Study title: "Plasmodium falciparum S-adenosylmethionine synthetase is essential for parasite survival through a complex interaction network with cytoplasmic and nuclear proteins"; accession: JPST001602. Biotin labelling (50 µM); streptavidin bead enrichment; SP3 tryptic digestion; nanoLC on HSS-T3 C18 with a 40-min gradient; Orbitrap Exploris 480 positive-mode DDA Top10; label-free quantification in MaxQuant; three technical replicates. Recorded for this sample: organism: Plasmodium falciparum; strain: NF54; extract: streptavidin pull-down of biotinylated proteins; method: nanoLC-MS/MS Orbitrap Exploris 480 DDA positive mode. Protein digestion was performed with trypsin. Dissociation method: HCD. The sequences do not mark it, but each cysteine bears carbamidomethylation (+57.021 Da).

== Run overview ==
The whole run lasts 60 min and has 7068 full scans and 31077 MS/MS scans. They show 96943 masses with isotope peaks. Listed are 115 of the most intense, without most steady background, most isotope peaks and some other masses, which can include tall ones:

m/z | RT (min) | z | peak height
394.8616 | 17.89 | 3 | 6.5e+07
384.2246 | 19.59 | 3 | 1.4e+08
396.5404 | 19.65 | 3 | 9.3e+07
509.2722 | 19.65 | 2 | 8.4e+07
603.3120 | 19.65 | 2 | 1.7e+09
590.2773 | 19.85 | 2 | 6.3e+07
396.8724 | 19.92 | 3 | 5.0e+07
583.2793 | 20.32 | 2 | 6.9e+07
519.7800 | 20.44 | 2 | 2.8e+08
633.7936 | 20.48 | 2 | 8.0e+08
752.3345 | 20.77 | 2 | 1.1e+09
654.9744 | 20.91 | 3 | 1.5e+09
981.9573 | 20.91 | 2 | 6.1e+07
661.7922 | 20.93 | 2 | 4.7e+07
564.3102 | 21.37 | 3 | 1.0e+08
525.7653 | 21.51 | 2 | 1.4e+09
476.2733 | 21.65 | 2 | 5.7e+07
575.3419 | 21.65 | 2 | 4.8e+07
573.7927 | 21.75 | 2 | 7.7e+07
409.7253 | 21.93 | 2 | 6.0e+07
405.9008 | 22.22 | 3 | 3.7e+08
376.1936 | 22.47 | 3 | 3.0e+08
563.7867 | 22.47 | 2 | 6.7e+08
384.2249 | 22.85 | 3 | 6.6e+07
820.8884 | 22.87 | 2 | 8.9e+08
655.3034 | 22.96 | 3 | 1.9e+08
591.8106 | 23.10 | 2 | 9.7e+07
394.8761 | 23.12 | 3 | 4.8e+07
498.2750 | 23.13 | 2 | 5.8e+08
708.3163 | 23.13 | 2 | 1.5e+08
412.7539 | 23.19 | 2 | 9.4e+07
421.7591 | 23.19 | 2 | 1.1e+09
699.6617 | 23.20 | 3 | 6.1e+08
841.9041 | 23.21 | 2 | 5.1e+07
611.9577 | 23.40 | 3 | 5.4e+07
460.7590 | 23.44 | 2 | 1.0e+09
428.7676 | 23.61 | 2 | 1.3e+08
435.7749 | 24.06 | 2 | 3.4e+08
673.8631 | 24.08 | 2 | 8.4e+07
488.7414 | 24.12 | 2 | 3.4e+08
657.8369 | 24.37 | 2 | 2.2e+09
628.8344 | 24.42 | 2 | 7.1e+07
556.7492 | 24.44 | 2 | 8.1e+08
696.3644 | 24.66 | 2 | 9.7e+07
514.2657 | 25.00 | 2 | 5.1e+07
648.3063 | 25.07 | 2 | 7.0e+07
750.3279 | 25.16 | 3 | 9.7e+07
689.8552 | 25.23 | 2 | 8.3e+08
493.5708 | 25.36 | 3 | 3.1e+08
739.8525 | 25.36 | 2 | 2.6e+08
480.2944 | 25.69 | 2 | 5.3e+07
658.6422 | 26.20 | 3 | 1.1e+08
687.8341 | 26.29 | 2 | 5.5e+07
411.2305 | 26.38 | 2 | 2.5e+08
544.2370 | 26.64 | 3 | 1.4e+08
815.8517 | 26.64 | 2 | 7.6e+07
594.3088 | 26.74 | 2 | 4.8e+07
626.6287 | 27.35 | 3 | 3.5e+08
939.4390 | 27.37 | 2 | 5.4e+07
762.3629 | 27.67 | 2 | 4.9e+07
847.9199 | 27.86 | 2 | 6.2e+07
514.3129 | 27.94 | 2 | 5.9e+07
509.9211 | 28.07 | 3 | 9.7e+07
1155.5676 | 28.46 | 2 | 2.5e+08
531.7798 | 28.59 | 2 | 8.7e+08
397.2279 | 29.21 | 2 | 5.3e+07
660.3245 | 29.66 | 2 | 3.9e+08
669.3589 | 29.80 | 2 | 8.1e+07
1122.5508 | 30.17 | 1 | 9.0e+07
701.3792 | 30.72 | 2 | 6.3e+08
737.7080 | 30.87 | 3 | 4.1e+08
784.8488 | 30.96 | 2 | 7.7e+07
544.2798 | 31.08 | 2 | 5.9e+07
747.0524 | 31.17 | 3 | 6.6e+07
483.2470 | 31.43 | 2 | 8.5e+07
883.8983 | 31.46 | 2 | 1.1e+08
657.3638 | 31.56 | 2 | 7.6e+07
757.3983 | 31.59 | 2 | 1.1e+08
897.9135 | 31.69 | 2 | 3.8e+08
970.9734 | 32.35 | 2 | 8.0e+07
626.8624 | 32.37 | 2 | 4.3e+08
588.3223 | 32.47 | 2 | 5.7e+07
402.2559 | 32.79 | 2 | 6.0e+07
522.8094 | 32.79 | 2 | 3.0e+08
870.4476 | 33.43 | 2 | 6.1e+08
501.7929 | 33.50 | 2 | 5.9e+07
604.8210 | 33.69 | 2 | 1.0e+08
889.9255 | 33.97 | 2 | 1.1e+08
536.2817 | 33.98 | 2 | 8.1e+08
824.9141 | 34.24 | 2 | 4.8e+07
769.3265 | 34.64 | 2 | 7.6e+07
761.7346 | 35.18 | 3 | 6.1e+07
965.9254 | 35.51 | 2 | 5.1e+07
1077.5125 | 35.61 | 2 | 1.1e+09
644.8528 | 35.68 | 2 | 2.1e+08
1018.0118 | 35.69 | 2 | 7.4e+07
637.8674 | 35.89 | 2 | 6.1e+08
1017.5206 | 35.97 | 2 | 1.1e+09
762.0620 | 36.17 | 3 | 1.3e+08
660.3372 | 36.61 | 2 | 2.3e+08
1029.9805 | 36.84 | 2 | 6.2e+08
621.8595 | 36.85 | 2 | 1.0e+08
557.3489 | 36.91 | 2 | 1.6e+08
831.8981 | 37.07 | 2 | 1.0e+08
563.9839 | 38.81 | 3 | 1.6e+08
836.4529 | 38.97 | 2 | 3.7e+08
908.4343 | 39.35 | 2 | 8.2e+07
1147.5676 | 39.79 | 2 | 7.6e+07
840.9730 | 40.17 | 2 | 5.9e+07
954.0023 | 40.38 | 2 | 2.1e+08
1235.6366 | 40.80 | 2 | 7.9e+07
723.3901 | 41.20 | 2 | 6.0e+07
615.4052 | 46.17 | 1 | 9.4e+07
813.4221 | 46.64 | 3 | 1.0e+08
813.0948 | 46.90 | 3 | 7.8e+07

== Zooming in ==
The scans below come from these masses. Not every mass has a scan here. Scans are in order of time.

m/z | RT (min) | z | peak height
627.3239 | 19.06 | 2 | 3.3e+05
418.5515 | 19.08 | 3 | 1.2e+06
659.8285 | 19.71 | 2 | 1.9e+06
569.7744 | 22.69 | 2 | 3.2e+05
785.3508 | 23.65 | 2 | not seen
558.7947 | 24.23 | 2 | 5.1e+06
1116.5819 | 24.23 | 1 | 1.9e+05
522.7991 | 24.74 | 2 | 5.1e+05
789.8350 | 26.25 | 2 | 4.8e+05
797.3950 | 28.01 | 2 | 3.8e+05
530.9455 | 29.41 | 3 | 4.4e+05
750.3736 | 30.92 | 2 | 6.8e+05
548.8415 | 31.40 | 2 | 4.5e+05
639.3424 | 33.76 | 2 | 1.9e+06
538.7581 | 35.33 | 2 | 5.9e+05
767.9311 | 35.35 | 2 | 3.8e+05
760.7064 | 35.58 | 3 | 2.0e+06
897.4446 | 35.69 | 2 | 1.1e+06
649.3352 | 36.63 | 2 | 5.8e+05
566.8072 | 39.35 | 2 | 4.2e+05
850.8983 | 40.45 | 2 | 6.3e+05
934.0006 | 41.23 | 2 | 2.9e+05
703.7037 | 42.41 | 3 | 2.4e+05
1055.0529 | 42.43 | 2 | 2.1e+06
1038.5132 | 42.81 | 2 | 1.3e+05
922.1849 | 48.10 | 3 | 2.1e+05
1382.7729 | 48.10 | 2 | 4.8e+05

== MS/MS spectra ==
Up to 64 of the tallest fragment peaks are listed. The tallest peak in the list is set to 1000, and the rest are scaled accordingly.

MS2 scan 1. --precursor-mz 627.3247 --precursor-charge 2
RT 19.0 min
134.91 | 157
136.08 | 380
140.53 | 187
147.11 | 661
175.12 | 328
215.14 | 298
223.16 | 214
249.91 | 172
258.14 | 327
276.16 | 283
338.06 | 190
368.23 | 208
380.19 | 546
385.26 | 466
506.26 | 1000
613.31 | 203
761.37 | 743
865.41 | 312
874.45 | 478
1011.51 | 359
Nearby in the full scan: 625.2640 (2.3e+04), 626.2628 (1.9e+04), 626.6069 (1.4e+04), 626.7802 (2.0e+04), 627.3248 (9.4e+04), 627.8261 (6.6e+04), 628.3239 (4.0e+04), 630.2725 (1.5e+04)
Annotated peaks:
* 147.11 = y1
* 276.16 = y2
* 761.37 = y6
* 874.45 = y7
* 1011.51 = y8
* 506.26 = y8++
* 380.19 = b3
* 865.41 = b7
* 258.14 = y2-H2O
* 215.14 = a2
Sequences that fit:
* IEHINEELEK [0.99]

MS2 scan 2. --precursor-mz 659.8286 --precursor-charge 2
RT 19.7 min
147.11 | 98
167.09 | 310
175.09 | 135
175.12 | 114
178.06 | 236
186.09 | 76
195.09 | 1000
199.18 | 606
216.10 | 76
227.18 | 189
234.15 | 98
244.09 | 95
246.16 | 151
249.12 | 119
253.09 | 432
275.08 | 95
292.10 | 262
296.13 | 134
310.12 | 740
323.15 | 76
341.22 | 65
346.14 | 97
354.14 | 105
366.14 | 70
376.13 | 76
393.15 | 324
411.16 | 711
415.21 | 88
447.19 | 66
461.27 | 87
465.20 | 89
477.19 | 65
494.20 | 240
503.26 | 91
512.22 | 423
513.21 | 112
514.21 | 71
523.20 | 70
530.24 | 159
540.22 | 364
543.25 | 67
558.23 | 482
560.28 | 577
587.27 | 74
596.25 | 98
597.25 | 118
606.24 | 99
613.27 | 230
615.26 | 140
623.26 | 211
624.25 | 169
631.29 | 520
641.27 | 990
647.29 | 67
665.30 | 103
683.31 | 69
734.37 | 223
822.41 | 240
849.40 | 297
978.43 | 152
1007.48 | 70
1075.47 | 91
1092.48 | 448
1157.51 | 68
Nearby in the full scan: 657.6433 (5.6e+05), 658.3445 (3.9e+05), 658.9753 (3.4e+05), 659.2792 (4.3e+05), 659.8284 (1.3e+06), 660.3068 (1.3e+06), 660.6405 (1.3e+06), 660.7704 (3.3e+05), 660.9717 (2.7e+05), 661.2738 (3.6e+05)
Annotated peaks:
* 147.11 = y1
* 234.15 = y2
* 461.27 = y4
* 734.37 = y7
* 849.40 = y8
* 978.43 = y9
* 1092.48 = y10
* 227.18 = b2
* 341.22 = b3
* 199.18 = a2
Sequences that fit:
* LLNEDGSENLSK [0.99]

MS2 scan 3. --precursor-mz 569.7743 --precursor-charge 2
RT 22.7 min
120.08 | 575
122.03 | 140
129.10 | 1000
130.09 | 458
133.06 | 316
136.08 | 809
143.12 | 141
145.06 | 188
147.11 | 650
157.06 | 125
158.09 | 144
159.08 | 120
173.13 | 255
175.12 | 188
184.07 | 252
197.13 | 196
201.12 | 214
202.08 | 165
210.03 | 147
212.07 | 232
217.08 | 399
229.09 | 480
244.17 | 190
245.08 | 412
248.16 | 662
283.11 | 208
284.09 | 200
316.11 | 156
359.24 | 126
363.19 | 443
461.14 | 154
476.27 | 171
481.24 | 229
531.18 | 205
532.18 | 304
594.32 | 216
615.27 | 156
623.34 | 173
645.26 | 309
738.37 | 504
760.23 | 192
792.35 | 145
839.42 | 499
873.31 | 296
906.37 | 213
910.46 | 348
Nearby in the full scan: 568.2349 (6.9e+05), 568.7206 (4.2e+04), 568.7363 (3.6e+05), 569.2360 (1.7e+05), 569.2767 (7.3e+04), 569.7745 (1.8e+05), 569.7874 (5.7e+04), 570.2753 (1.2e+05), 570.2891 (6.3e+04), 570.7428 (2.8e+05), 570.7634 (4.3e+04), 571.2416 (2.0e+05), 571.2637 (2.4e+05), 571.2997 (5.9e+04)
Annotated peaks:
* 147.11 = y1
* 248.16 = y2
* 363.19 = y3
* 476.27 = y4
* 623.34 = y5
* 738.37 = y6
* 839.42 = y7
* 910.46 = y8
* 229.09 = b2
* 129.10 = y1-H2O
* 130.09 = y1-NH3
* 212.07 = b2-NH3
* 283.11 = b3-NH3
* 645.26 = b6-H2O
* 217.08 = internal-TD
* 120.08 = imm F
Sequences that fit:
* NNATDFIDTK [0.99]

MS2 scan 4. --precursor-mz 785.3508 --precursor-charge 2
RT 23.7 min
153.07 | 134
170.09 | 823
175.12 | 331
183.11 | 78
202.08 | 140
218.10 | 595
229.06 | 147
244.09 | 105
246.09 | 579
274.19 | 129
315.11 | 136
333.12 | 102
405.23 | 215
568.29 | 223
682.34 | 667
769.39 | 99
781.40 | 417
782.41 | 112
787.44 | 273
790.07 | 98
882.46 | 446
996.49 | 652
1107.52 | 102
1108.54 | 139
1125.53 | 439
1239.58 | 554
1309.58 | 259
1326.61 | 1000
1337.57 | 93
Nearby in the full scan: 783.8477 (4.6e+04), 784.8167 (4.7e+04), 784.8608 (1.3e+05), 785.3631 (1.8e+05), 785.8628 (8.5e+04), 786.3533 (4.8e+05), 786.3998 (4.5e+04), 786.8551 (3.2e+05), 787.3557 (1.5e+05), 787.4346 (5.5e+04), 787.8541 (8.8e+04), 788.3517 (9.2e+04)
Annotated peaks: no ion series assigned
Sequences that fit: not identified

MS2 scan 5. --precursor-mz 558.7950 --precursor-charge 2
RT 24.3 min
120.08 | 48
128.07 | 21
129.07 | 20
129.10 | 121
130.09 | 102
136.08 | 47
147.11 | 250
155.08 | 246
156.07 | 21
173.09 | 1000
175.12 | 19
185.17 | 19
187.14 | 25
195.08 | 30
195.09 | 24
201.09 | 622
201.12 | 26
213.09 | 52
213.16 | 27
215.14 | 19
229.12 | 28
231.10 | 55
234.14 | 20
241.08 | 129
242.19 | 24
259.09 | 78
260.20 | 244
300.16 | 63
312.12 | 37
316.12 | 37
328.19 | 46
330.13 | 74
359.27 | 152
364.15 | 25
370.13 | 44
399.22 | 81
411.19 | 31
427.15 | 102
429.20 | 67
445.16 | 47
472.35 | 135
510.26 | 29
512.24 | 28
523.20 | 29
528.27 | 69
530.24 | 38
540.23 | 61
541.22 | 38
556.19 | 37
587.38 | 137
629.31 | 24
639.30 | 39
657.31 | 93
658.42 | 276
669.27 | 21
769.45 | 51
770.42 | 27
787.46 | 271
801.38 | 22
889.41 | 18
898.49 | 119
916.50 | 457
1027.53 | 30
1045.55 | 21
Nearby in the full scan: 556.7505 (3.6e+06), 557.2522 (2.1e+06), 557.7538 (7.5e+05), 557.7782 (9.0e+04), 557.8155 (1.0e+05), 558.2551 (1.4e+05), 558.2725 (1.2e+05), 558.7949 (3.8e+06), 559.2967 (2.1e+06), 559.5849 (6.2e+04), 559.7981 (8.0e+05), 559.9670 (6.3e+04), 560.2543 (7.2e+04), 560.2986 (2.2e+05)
Annotated peaks:
* 147.11 = y1
* 260.20 = y2
* 359.27 = y3
* 472.35 = y4
* 587.38 = y5
* 658.42 = y6
* 787.46 = y7
* 916.50 = y8
* 1045.55 = y9
* 201.09 = b2
* 330.13 = b3
* 129.10 = y1-H2O
* 130.09 = y1-NH3
* 242.19 = y2-H2O
* 769.45 = y7-H2O
* 898.49 = y8-H2O
* 1027.53 = y9-H2O
* 312.12 = b3-H2O
* 173.09 = a2
* 185.17 = internal-LV-CO
* 201.12 = internal-DL-CO
* 213.16 = internal-LV
* 229.12 = internal-DL
* 231.10 = internal-EE-CO
* 241.08 = internal-EE-H2O
* 259.09 = internal-EE
* 300.16 = internal-ADL
* 316.12 = internal-EAD
* 328.19 = internal-DLV
* 399.22 = internal-ADLV
* 429.20 = internal-EADL
* 445.16 = internal-EEAD
Sequences that fit:
* AEEEADLVIK [0.99]

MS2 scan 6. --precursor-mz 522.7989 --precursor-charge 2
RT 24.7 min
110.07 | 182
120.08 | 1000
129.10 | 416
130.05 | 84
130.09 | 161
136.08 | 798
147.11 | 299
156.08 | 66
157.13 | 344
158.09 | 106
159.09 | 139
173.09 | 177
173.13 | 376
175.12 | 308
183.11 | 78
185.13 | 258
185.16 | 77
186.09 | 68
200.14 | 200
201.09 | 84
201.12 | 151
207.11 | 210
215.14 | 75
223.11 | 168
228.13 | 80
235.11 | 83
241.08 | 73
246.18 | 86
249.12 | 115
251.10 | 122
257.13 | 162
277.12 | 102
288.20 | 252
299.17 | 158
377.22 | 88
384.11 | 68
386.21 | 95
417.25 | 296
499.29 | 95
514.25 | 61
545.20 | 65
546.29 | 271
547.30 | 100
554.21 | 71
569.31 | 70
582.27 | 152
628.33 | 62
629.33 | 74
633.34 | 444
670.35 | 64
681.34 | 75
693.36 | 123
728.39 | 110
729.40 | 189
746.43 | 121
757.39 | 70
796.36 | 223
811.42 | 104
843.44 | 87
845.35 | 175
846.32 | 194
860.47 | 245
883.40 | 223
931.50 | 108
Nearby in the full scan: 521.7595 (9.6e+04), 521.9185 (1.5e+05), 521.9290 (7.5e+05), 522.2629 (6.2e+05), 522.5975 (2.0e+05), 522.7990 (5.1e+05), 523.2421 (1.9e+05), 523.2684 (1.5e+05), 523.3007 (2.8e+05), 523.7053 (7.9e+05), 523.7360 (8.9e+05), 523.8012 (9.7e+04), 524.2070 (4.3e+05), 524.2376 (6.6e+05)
Annotated peaks:
* 147.11 = y1
* 246.18 = y2
* 377.22 = y3
* 633.34 = y6
* 746.43 = y7
* 860.47 = y8
* 931.50 = y9
* 185.13 = b2
* 299.17 = b3
* 129.10 = y1-H2O
* 130.09 = y1-NH3
* 729.40 = y7-NH3
* 843.44 = y8-NH3
* 157.13 = a2
* 257.13 = internal-GAQ
Sequences that fit:
* LANLGAQMVK [0.99]
Another precursor seems to contribute: KQELEENFEELR [z=3] - y1 175.12, y2 288.20, y3 417.25, b4 499.29, y4 546.29, b5 628.33, y5 693.36

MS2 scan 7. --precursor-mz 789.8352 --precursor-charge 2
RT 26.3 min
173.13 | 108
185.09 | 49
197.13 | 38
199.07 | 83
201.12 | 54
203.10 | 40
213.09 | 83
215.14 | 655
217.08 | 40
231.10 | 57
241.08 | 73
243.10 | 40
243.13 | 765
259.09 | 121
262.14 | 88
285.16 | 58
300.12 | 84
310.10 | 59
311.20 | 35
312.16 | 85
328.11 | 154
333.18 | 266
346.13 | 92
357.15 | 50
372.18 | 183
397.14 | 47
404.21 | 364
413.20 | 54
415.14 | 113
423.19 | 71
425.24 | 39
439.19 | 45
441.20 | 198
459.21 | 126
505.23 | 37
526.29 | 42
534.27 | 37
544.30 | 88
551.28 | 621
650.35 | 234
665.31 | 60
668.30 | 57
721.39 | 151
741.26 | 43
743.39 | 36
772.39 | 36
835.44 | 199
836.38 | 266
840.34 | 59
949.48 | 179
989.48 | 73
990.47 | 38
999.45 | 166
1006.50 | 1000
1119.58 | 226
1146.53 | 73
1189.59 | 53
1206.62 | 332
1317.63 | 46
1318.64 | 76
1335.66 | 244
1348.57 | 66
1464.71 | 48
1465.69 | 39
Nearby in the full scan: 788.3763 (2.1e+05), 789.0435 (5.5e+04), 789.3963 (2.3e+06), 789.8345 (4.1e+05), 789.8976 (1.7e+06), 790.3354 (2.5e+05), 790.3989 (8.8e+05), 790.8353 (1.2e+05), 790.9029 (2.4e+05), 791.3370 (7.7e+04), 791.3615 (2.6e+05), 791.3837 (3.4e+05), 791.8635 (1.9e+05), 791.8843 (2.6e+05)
Annotated peaks:
* 534.27 = y4
* 665.31 = y5
* 836.38 = y7
* 999.45 = y8
* 1146.53 = y9
* 1348.57 = y11
* 231.10 = b2
* 213.09 = b2-H2O
* 300.12 = b3-H2O
* 415.14 = b4-H2O
* 203.10 = a2
Sequences that fit:
* ETSDFYGNMCNLK [0.90]
Another precursor seems to contribute: IEESLGNNAVFAGEK [z=2] - b2 243.13, y3 333.18, b3 372.18, y4 404.21, b4 459.21, y5 551.28, y6 650.35, y8 835.44, y9 949.48, y10 1006.50, y11 1119.58, y12 1206.62, y13 1335.66, y14 1464.71

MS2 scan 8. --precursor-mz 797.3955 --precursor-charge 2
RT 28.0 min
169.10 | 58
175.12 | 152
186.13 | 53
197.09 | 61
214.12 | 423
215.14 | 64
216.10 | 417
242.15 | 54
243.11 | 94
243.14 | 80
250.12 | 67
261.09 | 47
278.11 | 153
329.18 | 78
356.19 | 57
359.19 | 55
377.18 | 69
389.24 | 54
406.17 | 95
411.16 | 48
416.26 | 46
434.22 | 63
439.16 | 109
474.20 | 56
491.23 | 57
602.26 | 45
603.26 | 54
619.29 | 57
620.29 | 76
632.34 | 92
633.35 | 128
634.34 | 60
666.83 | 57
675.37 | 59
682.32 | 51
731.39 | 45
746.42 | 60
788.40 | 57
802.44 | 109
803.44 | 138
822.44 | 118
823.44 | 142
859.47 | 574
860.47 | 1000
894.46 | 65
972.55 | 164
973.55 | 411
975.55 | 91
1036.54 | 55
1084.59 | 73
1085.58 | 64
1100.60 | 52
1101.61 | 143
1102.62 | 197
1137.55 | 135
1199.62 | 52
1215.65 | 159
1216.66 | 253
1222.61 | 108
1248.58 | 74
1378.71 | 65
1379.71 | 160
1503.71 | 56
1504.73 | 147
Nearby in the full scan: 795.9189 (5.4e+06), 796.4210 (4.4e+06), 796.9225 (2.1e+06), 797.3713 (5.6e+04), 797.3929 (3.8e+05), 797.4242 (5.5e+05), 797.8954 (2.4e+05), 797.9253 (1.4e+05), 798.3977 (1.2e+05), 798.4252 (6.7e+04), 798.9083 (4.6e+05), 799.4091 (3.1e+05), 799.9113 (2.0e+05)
Annotated peaks:
* 389.24 = y3
* 731.39 = y6
* 894.46 = y7
* 1137.55 = y9
* 1378.71 = y11
* 216.10 = b2
* 329.18 = b3
* 1248.58 = y10-NH3
* 682.32 = b6-H2O
* 788.40 = p-H2O++
Sequences that fit:
* TNIQNEYNDLLEK [0.90]
Another precursor seems to contribute: VNYNQIGGLSEQIR [z=2] - y1 175.12, b2 214.12, b3 377.18, y3 416.26, y5 632.34, y7 802.44, y8 859.47, y9 972.55, y10 1100.60

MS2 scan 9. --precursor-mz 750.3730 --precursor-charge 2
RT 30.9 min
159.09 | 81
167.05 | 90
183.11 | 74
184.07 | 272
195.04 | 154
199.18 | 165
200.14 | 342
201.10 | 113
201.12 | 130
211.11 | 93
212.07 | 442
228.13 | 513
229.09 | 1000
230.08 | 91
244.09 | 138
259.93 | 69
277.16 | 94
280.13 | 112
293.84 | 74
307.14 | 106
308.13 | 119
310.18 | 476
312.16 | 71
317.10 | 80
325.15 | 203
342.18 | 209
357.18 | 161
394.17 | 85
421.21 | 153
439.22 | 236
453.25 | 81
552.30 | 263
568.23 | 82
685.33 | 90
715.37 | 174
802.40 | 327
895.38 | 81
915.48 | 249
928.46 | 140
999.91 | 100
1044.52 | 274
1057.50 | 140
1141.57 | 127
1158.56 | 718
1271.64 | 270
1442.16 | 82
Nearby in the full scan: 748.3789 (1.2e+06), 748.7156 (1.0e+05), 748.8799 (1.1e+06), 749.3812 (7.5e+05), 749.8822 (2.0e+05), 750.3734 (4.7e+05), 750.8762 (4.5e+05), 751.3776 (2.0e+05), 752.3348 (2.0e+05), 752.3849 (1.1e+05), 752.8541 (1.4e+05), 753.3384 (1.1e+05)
Annotated peaks:
* 310.18 = y2
* 439.22 = y3
* 552.30 = y4
* 715.37 = y5
* 802.40 = y6
* 915.48 = y7
* 1044.52 = y8
* 1158.56 = y9
* 1271.64 = y10
* 229.09 = b2
* 342.18 = b3
* 421.21 = y3-H2O
* 212.07 = b2-NH3
* 325.15 = b3-NH3
* 568.23 = b5-NH3
* 201.10 = a2
* 183.11 = internal-LS-H2O
* 200.14 = internal-NL-CO
* 201.12 = internal-LS
* 228.13 = internal-NL
* 244.09 = internal-NE
* 277.16 = internal-YL
* 357.18 = internal-LNE
Sequences that fit:
* NNLNELSYLEYK [0.99]

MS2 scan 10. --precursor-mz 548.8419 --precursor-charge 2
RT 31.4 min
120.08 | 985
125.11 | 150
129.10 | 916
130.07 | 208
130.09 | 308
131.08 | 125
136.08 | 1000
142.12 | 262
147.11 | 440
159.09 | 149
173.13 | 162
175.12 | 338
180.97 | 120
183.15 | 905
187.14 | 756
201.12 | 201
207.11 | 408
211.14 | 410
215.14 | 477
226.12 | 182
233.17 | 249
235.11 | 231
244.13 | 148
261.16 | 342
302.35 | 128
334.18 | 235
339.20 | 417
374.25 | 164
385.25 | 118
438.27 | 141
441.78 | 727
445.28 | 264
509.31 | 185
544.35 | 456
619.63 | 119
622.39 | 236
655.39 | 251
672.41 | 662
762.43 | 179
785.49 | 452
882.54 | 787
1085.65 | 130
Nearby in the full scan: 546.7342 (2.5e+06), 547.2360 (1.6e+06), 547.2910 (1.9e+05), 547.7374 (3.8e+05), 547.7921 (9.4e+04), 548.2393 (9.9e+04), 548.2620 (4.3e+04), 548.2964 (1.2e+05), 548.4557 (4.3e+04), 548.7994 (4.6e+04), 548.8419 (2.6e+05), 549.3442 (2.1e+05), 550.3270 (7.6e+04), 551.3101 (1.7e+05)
Annotated peaks:
* 147.11 = y1
* 261.16 = y2
* 374.25 = y3
* 445.28 = y4
* 544.35 = y5
* 672.41 = y6
* 785.49 = y7
* 882.54 = y8
* 441.78 = y8++
* 215.14 = b2
* 129.10 = y1-H2O
* 130.09 = y1-NH3
* 244.13 = y2-NH3
* 655.39 = y6-NH3
* 187.14 = a2
* 183.15 = internal-PL-CO
* 211.14 = internal-PL
* 339.20 = internal-PLQ
* 509.31 = internal-PLQVA
* 622.39 = internal-PLQVAL
Sequences that fit:
* LTPLQVALNK [0.99]

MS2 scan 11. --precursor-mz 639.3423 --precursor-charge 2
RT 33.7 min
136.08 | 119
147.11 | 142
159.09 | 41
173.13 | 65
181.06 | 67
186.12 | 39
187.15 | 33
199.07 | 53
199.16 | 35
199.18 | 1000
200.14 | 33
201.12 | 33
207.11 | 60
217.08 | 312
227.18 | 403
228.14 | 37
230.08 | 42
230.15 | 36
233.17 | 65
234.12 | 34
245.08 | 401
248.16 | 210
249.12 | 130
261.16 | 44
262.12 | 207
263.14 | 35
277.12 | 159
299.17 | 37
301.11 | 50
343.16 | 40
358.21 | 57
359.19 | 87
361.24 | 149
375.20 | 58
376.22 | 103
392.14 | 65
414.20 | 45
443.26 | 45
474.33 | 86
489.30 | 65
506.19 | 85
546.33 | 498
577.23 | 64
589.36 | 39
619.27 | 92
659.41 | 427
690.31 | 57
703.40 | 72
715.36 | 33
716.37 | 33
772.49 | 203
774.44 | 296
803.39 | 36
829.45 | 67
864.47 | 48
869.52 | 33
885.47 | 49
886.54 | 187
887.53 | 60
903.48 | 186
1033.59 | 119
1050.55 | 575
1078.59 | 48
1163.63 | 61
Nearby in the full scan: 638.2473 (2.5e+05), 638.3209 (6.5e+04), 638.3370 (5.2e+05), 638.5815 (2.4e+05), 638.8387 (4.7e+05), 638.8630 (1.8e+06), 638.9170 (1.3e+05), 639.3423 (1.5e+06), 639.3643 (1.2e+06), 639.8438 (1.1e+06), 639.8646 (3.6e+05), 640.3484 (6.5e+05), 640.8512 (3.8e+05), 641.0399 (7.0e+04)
Annotated peaks:
* 147.11 = y1
* 248.16 = y2
* 376.22 = y3
* 489.30 = y4
* 546.33 = y5
* 659.41 = y6
* 772.49 = y7
* 886.54 = y8
* 245.08 = b2
* 392.14 = b3
* 506.19 = b4
* 619.27 = b5
* 230.15 = y2-H2O
* 358.21 = y3-H2O
* 359.19 = y3-NH3
* 869.52 = y8-NH3
* 217.08 = a2
* 299.17 = internal-GLQ
* 375.20 = internal-FNL
Sequences that fit:
* DEFNLIGLQTK [0.99]
Another precursor seems to contribute: IIFEANDILTK [z=2] - b2 227.18, y3 361.24, y4 474.33, y5 589.36, y6 703.40, y7 774.44, b7 803.39, y8 903.48, y9 1050.55, y10 1163.63

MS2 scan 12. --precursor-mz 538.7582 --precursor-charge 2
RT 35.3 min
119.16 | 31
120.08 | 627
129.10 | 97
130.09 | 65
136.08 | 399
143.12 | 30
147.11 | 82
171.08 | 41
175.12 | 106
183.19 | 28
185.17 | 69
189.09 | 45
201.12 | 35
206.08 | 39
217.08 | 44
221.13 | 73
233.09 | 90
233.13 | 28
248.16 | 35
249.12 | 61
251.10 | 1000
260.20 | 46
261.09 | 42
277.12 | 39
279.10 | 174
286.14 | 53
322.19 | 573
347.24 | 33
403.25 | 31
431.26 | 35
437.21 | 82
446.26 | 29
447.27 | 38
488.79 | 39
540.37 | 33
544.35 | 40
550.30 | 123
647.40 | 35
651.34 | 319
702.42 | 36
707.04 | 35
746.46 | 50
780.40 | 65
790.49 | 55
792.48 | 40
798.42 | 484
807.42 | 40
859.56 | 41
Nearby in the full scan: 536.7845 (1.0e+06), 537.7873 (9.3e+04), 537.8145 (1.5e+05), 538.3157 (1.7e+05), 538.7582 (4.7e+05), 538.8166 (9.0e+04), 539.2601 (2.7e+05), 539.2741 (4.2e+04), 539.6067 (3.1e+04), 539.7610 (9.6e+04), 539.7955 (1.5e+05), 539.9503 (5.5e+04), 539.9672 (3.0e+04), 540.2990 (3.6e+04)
Annotated peaks:
* 175.12 = y1
* 322.19 = y2
* 437.21 = y3
* 550.30 = y4
* 651.34 = y5
* 798.42 = y6
* 279.10 = b2
* 780.40 = y6-H2O
* 261.09 = b2-H2O
* 251.10 = a2
* 221.13 = internal-FT-CO
* 249.12 = internal-FT
* 120.08 = imm F
* 136.08 = imm Y
Sequences that fit:
* DYFTLDFR [0.99]

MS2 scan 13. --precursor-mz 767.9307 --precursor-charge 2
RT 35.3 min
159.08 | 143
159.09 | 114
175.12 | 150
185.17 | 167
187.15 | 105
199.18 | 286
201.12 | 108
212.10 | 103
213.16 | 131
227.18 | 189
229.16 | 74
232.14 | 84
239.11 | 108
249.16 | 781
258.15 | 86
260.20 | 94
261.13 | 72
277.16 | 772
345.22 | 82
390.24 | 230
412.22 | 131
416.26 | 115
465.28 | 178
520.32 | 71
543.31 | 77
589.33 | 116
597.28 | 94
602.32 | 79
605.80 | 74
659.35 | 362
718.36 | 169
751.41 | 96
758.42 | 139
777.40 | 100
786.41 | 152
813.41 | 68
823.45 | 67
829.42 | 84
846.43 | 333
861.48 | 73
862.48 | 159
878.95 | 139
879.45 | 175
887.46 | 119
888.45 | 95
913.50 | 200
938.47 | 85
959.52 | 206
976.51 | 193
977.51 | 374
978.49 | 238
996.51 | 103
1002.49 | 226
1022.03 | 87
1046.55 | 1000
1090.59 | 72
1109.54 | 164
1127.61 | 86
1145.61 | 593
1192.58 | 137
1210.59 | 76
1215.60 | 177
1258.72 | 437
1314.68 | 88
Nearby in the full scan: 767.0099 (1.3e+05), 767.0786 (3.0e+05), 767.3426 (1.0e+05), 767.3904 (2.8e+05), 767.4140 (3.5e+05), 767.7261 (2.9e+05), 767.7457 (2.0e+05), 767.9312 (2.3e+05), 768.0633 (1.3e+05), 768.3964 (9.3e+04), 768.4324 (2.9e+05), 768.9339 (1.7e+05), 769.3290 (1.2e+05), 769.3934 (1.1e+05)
Annotated peaks:
* 175.12 = y1
* 589.33 = y5
* 718.36 = y6
* 846.43 = y7
* 959.52 = y8
* 1046.55 = y9
* 1145.61 = y10
* 1258.72 = y11
* 277.16 = b2
* 390.24 = b3
* 829.42 = y7-NH3
* 1127.61 = y10-H2O
* 249.16 = a2
* 185.17 = internal-IV-CO
* 199.18 = internal-II-CO
* 201.12 = internal-SL
* 213.16 = internal-IV
* 227.18 = internal-II
Sequences that fit:
* YIIVSLQEAETLR [0.99]

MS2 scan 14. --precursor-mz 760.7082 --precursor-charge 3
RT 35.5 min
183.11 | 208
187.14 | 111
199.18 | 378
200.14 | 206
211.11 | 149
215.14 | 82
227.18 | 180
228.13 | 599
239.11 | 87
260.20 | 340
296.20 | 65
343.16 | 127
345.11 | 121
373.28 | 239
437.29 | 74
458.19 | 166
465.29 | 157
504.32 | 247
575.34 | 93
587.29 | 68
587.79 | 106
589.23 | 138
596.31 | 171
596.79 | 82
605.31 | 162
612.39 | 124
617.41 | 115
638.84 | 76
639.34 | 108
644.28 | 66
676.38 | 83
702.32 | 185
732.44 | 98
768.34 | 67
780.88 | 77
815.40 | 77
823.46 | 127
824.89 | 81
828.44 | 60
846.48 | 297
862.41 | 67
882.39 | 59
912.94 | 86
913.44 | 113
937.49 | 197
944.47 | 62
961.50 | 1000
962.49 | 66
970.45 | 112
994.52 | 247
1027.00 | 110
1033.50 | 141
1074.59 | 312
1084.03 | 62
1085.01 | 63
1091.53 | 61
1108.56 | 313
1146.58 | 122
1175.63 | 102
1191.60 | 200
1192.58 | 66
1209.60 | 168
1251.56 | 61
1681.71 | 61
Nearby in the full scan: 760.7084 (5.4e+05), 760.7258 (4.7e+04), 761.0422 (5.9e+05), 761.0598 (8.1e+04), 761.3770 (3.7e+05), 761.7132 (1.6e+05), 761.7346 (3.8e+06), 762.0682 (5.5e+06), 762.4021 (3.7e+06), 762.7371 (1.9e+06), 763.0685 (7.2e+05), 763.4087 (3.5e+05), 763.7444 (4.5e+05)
Annotated peaks:
* 260.20 = y2
* 373.28 = y3
* 187.14 = y3++
* 575.34 = y5
* 1033.50 = y9
* 1146.58 = y10
* 780.88 = y13++
* 862.41 = y14++
* 912.94 = y15++
* 970.45 = y16++
* 1027.00 = y17++
* 1084.03 = y18++
* 228.13 = b2
* 211.11 = b2-NH3
* 200.14 = a2
* 343.16 = internal-NLD
* 913.44 = y15++ 13C
Sequences that fit:
* INLDTYYNHLDDIDSDIIK [0.99]

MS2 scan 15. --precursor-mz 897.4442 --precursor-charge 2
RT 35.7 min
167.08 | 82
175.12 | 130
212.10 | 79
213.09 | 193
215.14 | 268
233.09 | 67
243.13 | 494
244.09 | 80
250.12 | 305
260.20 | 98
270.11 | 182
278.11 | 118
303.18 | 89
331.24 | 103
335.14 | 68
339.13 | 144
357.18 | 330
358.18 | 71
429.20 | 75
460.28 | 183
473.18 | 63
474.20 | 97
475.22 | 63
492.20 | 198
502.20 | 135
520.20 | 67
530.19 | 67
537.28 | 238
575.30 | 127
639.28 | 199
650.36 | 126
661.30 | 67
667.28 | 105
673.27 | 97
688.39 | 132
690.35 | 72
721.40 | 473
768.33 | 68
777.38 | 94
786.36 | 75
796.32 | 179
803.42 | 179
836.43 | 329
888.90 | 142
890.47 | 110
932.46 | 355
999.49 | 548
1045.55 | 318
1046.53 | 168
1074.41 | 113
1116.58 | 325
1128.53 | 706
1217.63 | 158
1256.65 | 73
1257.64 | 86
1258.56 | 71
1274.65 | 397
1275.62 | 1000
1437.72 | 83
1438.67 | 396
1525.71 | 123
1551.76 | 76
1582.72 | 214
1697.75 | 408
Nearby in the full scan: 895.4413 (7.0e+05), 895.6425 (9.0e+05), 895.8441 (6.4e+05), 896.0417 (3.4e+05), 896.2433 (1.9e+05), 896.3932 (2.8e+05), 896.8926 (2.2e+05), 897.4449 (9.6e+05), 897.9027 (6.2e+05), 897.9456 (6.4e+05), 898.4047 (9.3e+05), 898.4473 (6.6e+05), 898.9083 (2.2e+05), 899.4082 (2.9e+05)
Annotated peaks:
* 260.20 = y2
* 331.24 = y3
* 460.28 = y4
* 575.30 = y5
* 688.39 = y6
* 803.42 = y7
* 932.46 = y8
* 1045.55 = y9
* 1116.58 = y10
* 1217.63 = y11
* 1274.65 = y12
* 1437.72 = y13
* 1551.76 = y14
* 243.13 = b2
* 357.18 = b3
* 1256.65 = y12-H2O
* 1257.64 = y12-NH3
* 215.14 = a2
* 335.14 = internal-NYG
* 429.20 = internal-AIED
Sequences that fit:
* LENYGTAIEDIDEAIK [0.99]

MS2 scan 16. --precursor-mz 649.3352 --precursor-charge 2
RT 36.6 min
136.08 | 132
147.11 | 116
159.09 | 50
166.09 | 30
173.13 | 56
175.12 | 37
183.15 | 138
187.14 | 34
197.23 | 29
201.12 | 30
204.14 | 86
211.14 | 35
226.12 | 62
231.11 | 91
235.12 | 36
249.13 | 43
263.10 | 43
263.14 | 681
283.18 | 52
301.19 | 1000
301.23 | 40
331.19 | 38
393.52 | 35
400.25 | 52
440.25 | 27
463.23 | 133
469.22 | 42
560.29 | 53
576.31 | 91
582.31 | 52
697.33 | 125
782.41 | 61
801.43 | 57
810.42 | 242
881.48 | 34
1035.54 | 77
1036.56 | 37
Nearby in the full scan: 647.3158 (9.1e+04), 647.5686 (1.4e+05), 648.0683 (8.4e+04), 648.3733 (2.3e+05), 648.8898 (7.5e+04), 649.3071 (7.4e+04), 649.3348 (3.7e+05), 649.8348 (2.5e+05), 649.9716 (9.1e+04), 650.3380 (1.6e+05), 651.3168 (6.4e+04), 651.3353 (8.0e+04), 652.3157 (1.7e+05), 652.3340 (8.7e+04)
Annotated peaks:
* 166.09 = y1
* 263.14 = y2
* 469.22 = b4
* 582.31 = b5
* 697.33 = b6
* 810.42 = b7
* 1035.54 = b9
* 463.23 = internal-PHLD
* 576.31 = internal-PHLDI
* 136.08 = imm Y
Sequences that fit:
* YAPHLDIPQPF [0.99]

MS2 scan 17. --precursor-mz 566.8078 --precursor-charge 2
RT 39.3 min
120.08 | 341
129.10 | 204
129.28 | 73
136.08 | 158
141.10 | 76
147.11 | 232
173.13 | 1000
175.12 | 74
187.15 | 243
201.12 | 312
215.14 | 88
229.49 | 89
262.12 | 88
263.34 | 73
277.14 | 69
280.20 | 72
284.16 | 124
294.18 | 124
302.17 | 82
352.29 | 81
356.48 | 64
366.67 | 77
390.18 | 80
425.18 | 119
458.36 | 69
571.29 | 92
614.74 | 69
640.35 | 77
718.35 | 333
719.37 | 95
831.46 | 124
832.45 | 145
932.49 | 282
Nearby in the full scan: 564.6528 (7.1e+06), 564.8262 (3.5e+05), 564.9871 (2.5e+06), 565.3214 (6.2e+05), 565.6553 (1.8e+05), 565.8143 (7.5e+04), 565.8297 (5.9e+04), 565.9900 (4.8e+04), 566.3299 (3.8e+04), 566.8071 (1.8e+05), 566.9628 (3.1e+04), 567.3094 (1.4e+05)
Annotated peaks:
* 147.11 = y1
* 294.18 = y2
* 571.29 = y4
* 718.35 = y5
* 831.46 = y6
* 932.49 = y7
* 201.12 = b2
* 302.17 = b3
* 129.10 = y1-H2O
* 284.16 = b3-H2O
* 173.13 = a2
* 187.15 = internal-LT-CO
* 215.14 = internal-LT
* 262.12 = internal-FN
* 120.08 = imm F
* 136.08 = imm Y
Sequences that fit:
* SLTIFNYFK [0.99]

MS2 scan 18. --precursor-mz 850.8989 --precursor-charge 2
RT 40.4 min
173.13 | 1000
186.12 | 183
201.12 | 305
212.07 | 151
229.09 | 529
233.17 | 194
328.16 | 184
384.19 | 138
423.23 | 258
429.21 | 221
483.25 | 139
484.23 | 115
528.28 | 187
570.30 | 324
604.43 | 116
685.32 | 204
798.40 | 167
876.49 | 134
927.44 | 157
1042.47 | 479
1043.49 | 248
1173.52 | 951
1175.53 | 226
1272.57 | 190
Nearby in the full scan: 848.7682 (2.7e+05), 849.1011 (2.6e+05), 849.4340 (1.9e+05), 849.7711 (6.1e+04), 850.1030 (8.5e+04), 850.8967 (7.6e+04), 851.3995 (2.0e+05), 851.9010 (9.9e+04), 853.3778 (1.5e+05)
Annotated peaks:
* 423.23 = y3
* 570.30 = y4
* 685.32 = y5
* 798.40 = y6
* 927.44 = y7
* 1042.47 = y8
* 1173.52 = y9
* 1272.57 = y10
* 201.12 = b2
* 429.21 = b4
* 528.28 = b5
* 173.13 = a2
* 229.09 = internal-NN
* 328.16 = internal-NNV
Sequences that fit:
* SINNVMDEIDFFEK [0.99]

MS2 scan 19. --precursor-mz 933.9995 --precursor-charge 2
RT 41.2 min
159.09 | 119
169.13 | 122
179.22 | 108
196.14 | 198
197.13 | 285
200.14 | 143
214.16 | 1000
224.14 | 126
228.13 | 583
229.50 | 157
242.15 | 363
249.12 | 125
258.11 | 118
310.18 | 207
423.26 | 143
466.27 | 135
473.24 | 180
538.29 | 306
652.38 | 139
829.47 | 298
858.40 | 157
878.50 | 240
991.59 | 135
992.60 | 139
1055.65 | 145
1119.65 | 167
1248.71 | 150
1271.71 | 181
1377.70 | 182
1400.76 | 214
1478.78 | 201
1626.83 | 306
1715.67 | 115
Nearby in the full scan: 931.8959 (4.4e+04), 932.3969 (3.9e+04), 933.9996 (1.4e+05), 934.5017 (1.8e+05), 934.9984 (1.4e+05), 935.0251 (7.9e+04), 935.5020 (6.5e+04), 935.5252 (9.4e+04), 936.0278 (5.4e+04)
Annotated peaks:
* 310.18 = y2
* 423.26 = y3
* 538.29 = y4
* 878.50 = y7
* 991.59 = y8
* 1119.65 = y9
* 1377.70 = y11
* 1478.78 = y12
* 242.15 = b2
* 224.14 = b2-H2O
* 473.24 = b4-NH3
* 858.40 = b7-H2O
* 214.16 = a2
* 200.14 = internal-LN-CO
* 228.13 = internal-LN
* 249.12 = internal-FT
* 258.11 = internal-EQ
* 992.60 = y8 13C
Sequences that fit:
* QIFTEEQLNILDLYK [0.99]

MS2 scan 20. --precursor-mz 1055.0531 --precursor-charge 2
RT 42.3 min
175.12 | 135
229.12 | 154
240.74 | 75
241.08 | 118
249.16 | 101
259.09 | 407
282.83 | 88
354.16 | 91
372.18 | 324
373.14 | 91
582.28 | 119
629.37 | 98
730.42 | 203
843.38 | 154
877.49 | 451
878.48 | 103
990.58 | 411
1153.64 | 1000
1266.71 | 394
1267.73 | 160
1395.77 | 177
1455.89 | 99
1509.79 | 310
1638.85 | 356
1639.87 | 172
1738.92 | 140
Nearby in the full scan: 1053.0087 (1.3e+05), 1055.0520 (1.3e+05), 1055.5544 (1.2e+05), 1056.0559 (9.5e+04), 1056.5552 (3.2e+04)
Annotated peaks:
* 175.12 = y1
* 629.37 = y5
* 730.42 = y6
* 877.49 = y7
* 990.58 = y8
* 1153.64 = y9
* 1266.71 = y10
* 1395.77 = y11
* 1509.79 = y12
* 1638.85 = y13
* 259.09 = b2
* 372.18 = b3
* 843.38 = b7
* 241.08 = b2-H2O
* 354.16 = b3-H2O
* 582.28 = b5-H2O
* 229.12 = internal-VE
* 373.14 = internal-ENE
Sequences that fit:
* EEIVENEIYIFTNINIR [0.99]

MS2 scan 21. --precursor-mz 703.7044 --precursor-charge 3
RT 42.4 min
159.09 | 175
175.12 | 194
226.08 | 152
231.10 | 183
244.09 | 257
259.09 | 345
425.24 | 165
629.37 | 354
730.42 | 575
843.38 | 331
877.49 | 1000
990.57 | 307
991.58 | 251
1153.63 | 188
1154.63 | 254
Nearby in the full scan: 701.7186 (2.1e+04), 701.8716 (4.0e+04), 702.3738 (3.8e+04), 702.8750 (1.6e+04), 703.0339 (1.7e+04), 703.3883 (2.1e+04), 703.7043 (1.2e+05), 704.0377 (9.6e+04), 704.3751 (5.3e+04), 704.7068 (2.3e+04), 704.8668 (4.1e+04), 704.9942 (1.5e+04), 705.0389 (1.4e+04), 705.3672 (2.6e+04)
The same neutral mass as scan 20, at another charge and at about the same time. Shared peaks include that scan's b2, b7, y1, y5, y6, y7, y8 and y9.
Annotated peaks:
* 175.12 = y1
* 629.37 = y5
* 730.42 = y6
* 877.49 = y7
* 990.57 = y8
* 1153.63 = y9
* 259.09 = b2
* 843.38 = b7
* 231.10 = a2
* 226.08 = internal-EN-H2O
* 244.09 = internal-EN
* 1154.63 = y9 13C
Sequences that fit:
* EEIVENEIYIFTNINIR [0.99]

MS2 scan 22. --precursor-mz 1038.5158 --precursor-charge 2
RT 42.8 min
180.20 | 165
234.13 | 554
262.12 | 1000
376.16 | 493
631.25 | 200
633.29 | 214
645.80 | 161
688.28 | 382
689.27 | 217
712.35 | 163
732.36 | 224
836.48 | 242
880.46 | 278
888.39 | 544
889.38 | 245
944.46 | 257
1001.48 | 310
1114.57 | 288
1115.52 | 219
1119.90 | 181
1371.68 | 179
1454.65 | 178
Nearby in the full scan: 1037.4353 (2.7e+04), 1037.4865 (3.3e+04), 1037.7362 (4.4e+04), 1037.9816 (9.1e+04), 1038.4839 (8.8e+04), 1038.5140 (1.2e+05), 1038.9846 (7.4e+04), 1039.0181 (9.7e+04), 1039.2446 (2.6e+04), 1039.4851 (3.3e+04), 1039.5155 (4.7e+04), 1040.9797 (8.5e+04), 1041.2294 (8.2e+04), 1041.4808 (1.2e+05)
Annotated peaks:
* 631.25 = y5
* 688.28 = y6
* 888.39 = y8
* 1001.48 = y9
* 1114.57 = y10
* 1371.68 = y13
* 262.12 = b2
* 376.16 = b3
* 944.46 = b9-H2O
* 234.13 = a2
Sequences that fit:
* NFNIDTGSILISIGHIDSC [0.90]

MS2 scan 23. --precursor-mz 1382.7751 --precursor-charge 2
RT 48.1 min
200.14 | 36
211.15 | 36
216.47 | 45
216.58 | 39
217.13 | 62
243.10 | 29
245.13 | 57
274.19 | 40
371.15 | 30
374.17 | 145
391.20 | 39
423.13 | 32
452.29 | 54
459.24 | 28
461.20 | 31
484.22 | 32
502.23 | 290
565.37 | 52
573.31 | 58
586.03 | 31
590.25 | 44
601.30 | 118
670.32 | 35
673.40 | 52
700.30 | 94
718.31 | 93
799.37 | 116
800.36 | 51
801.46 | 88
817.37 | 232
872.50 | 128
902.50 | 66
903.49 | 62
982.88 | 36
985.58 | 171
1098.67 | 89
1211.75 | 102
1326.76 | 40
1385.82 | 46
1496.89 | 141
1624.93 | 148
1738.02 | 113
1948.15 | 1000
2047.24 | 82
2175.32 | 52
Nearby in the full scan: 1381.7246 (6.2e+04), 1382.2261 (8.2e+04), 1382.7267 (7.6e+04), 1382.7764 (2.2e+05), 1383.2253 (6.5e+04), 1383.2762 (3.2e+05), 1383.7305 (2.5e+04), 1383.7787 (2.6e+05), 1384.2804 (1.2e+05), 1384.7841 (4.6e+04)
Annotated peaks:
* 274.19 = y2
* 673.40 = y6
* 801.46 = y7
* 872.50 = y8
* 985.58 = y9
* 1098.67 = y10
* 1211.75 = y11
* 1326.76 = y12
* 1496.89 = y14
* 1624.93 = y15
* 1738.02 = y16
* 1948.15 = y18
* 2047.24 = y19
* 2175.32 = y20
* 461.20 = b4
* 590.25 = b5
* 718.31 = b6
* 817.37 = b7
* 700.30 = b6-H2O
* 799.37 = b7-H2O
* 211.15 = internal-PI
* 217.13 = internal-PF-CO
* 245.13 = internal-PF
* 374.17 = internal-PFE
* 452.29 = internal-PILQ
* 502.23 = internal-PFEQ
* 565.37 = internal-PILQI
* 601.30 = internal-PFEQV
Sequences that fit:
* DTPFEQVPILQIGDLILAQSQAIVR [0.99]

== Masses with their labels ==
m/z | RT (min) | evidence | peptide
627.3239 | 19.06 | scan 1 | IEHINEELEK
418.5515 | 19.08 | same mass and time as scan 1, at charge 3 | IEHINEELEK
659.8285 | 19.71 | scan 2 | LLNEDGSENLSK
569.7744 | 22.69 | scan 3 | NNATDFIDTK
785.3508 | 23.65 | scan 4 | unknown
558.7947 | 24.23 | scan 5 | AEEEADLVIK
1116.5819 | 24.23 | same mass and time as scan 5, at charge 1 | AEEEADLVIK
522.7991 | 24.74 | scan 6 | LANLGAQMVK
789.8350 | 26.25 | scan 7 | ETSDFYGNMCNLK
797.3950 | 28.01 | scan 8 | TNIQNEYNDLLEK
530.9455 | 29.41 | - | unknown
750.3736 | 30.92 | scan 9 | NNLNELSYLEYK
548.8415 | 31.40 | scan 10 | LTPLQVALNK
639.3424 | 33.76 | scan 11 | DEFNLIGLQTK
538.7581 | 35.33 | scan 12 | DYFTLDFR
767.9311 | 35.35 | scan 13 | YIIVSLQEAETLR
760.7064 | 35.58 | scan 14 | INLDTYYNHLDDIDSDIIK
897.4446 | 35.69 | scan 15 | LENYGTAIEDIDEAIK
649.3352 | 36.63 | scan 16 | YAPHLDIPQPF
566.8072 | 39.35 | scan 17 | SLTIFNYFK
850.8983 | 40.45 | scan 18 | SINNVMDEIDFFEK
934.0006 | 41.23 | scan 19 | QIFTEEQLNILDLYK
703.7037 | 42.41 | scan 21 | EEIVENEIYIFTNINIR
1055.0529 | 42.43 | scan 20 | EEIVENEIYIFTNINIR
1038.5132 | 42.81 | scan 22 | NFNIDTGSILISIGHIDSC
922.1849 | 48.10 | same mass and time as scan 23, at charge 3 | DTPFEQVPILQIGDLILAQSQAIVR
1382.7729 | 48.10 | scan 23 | DTPFEQVPILQIGDLILAQSQAIVR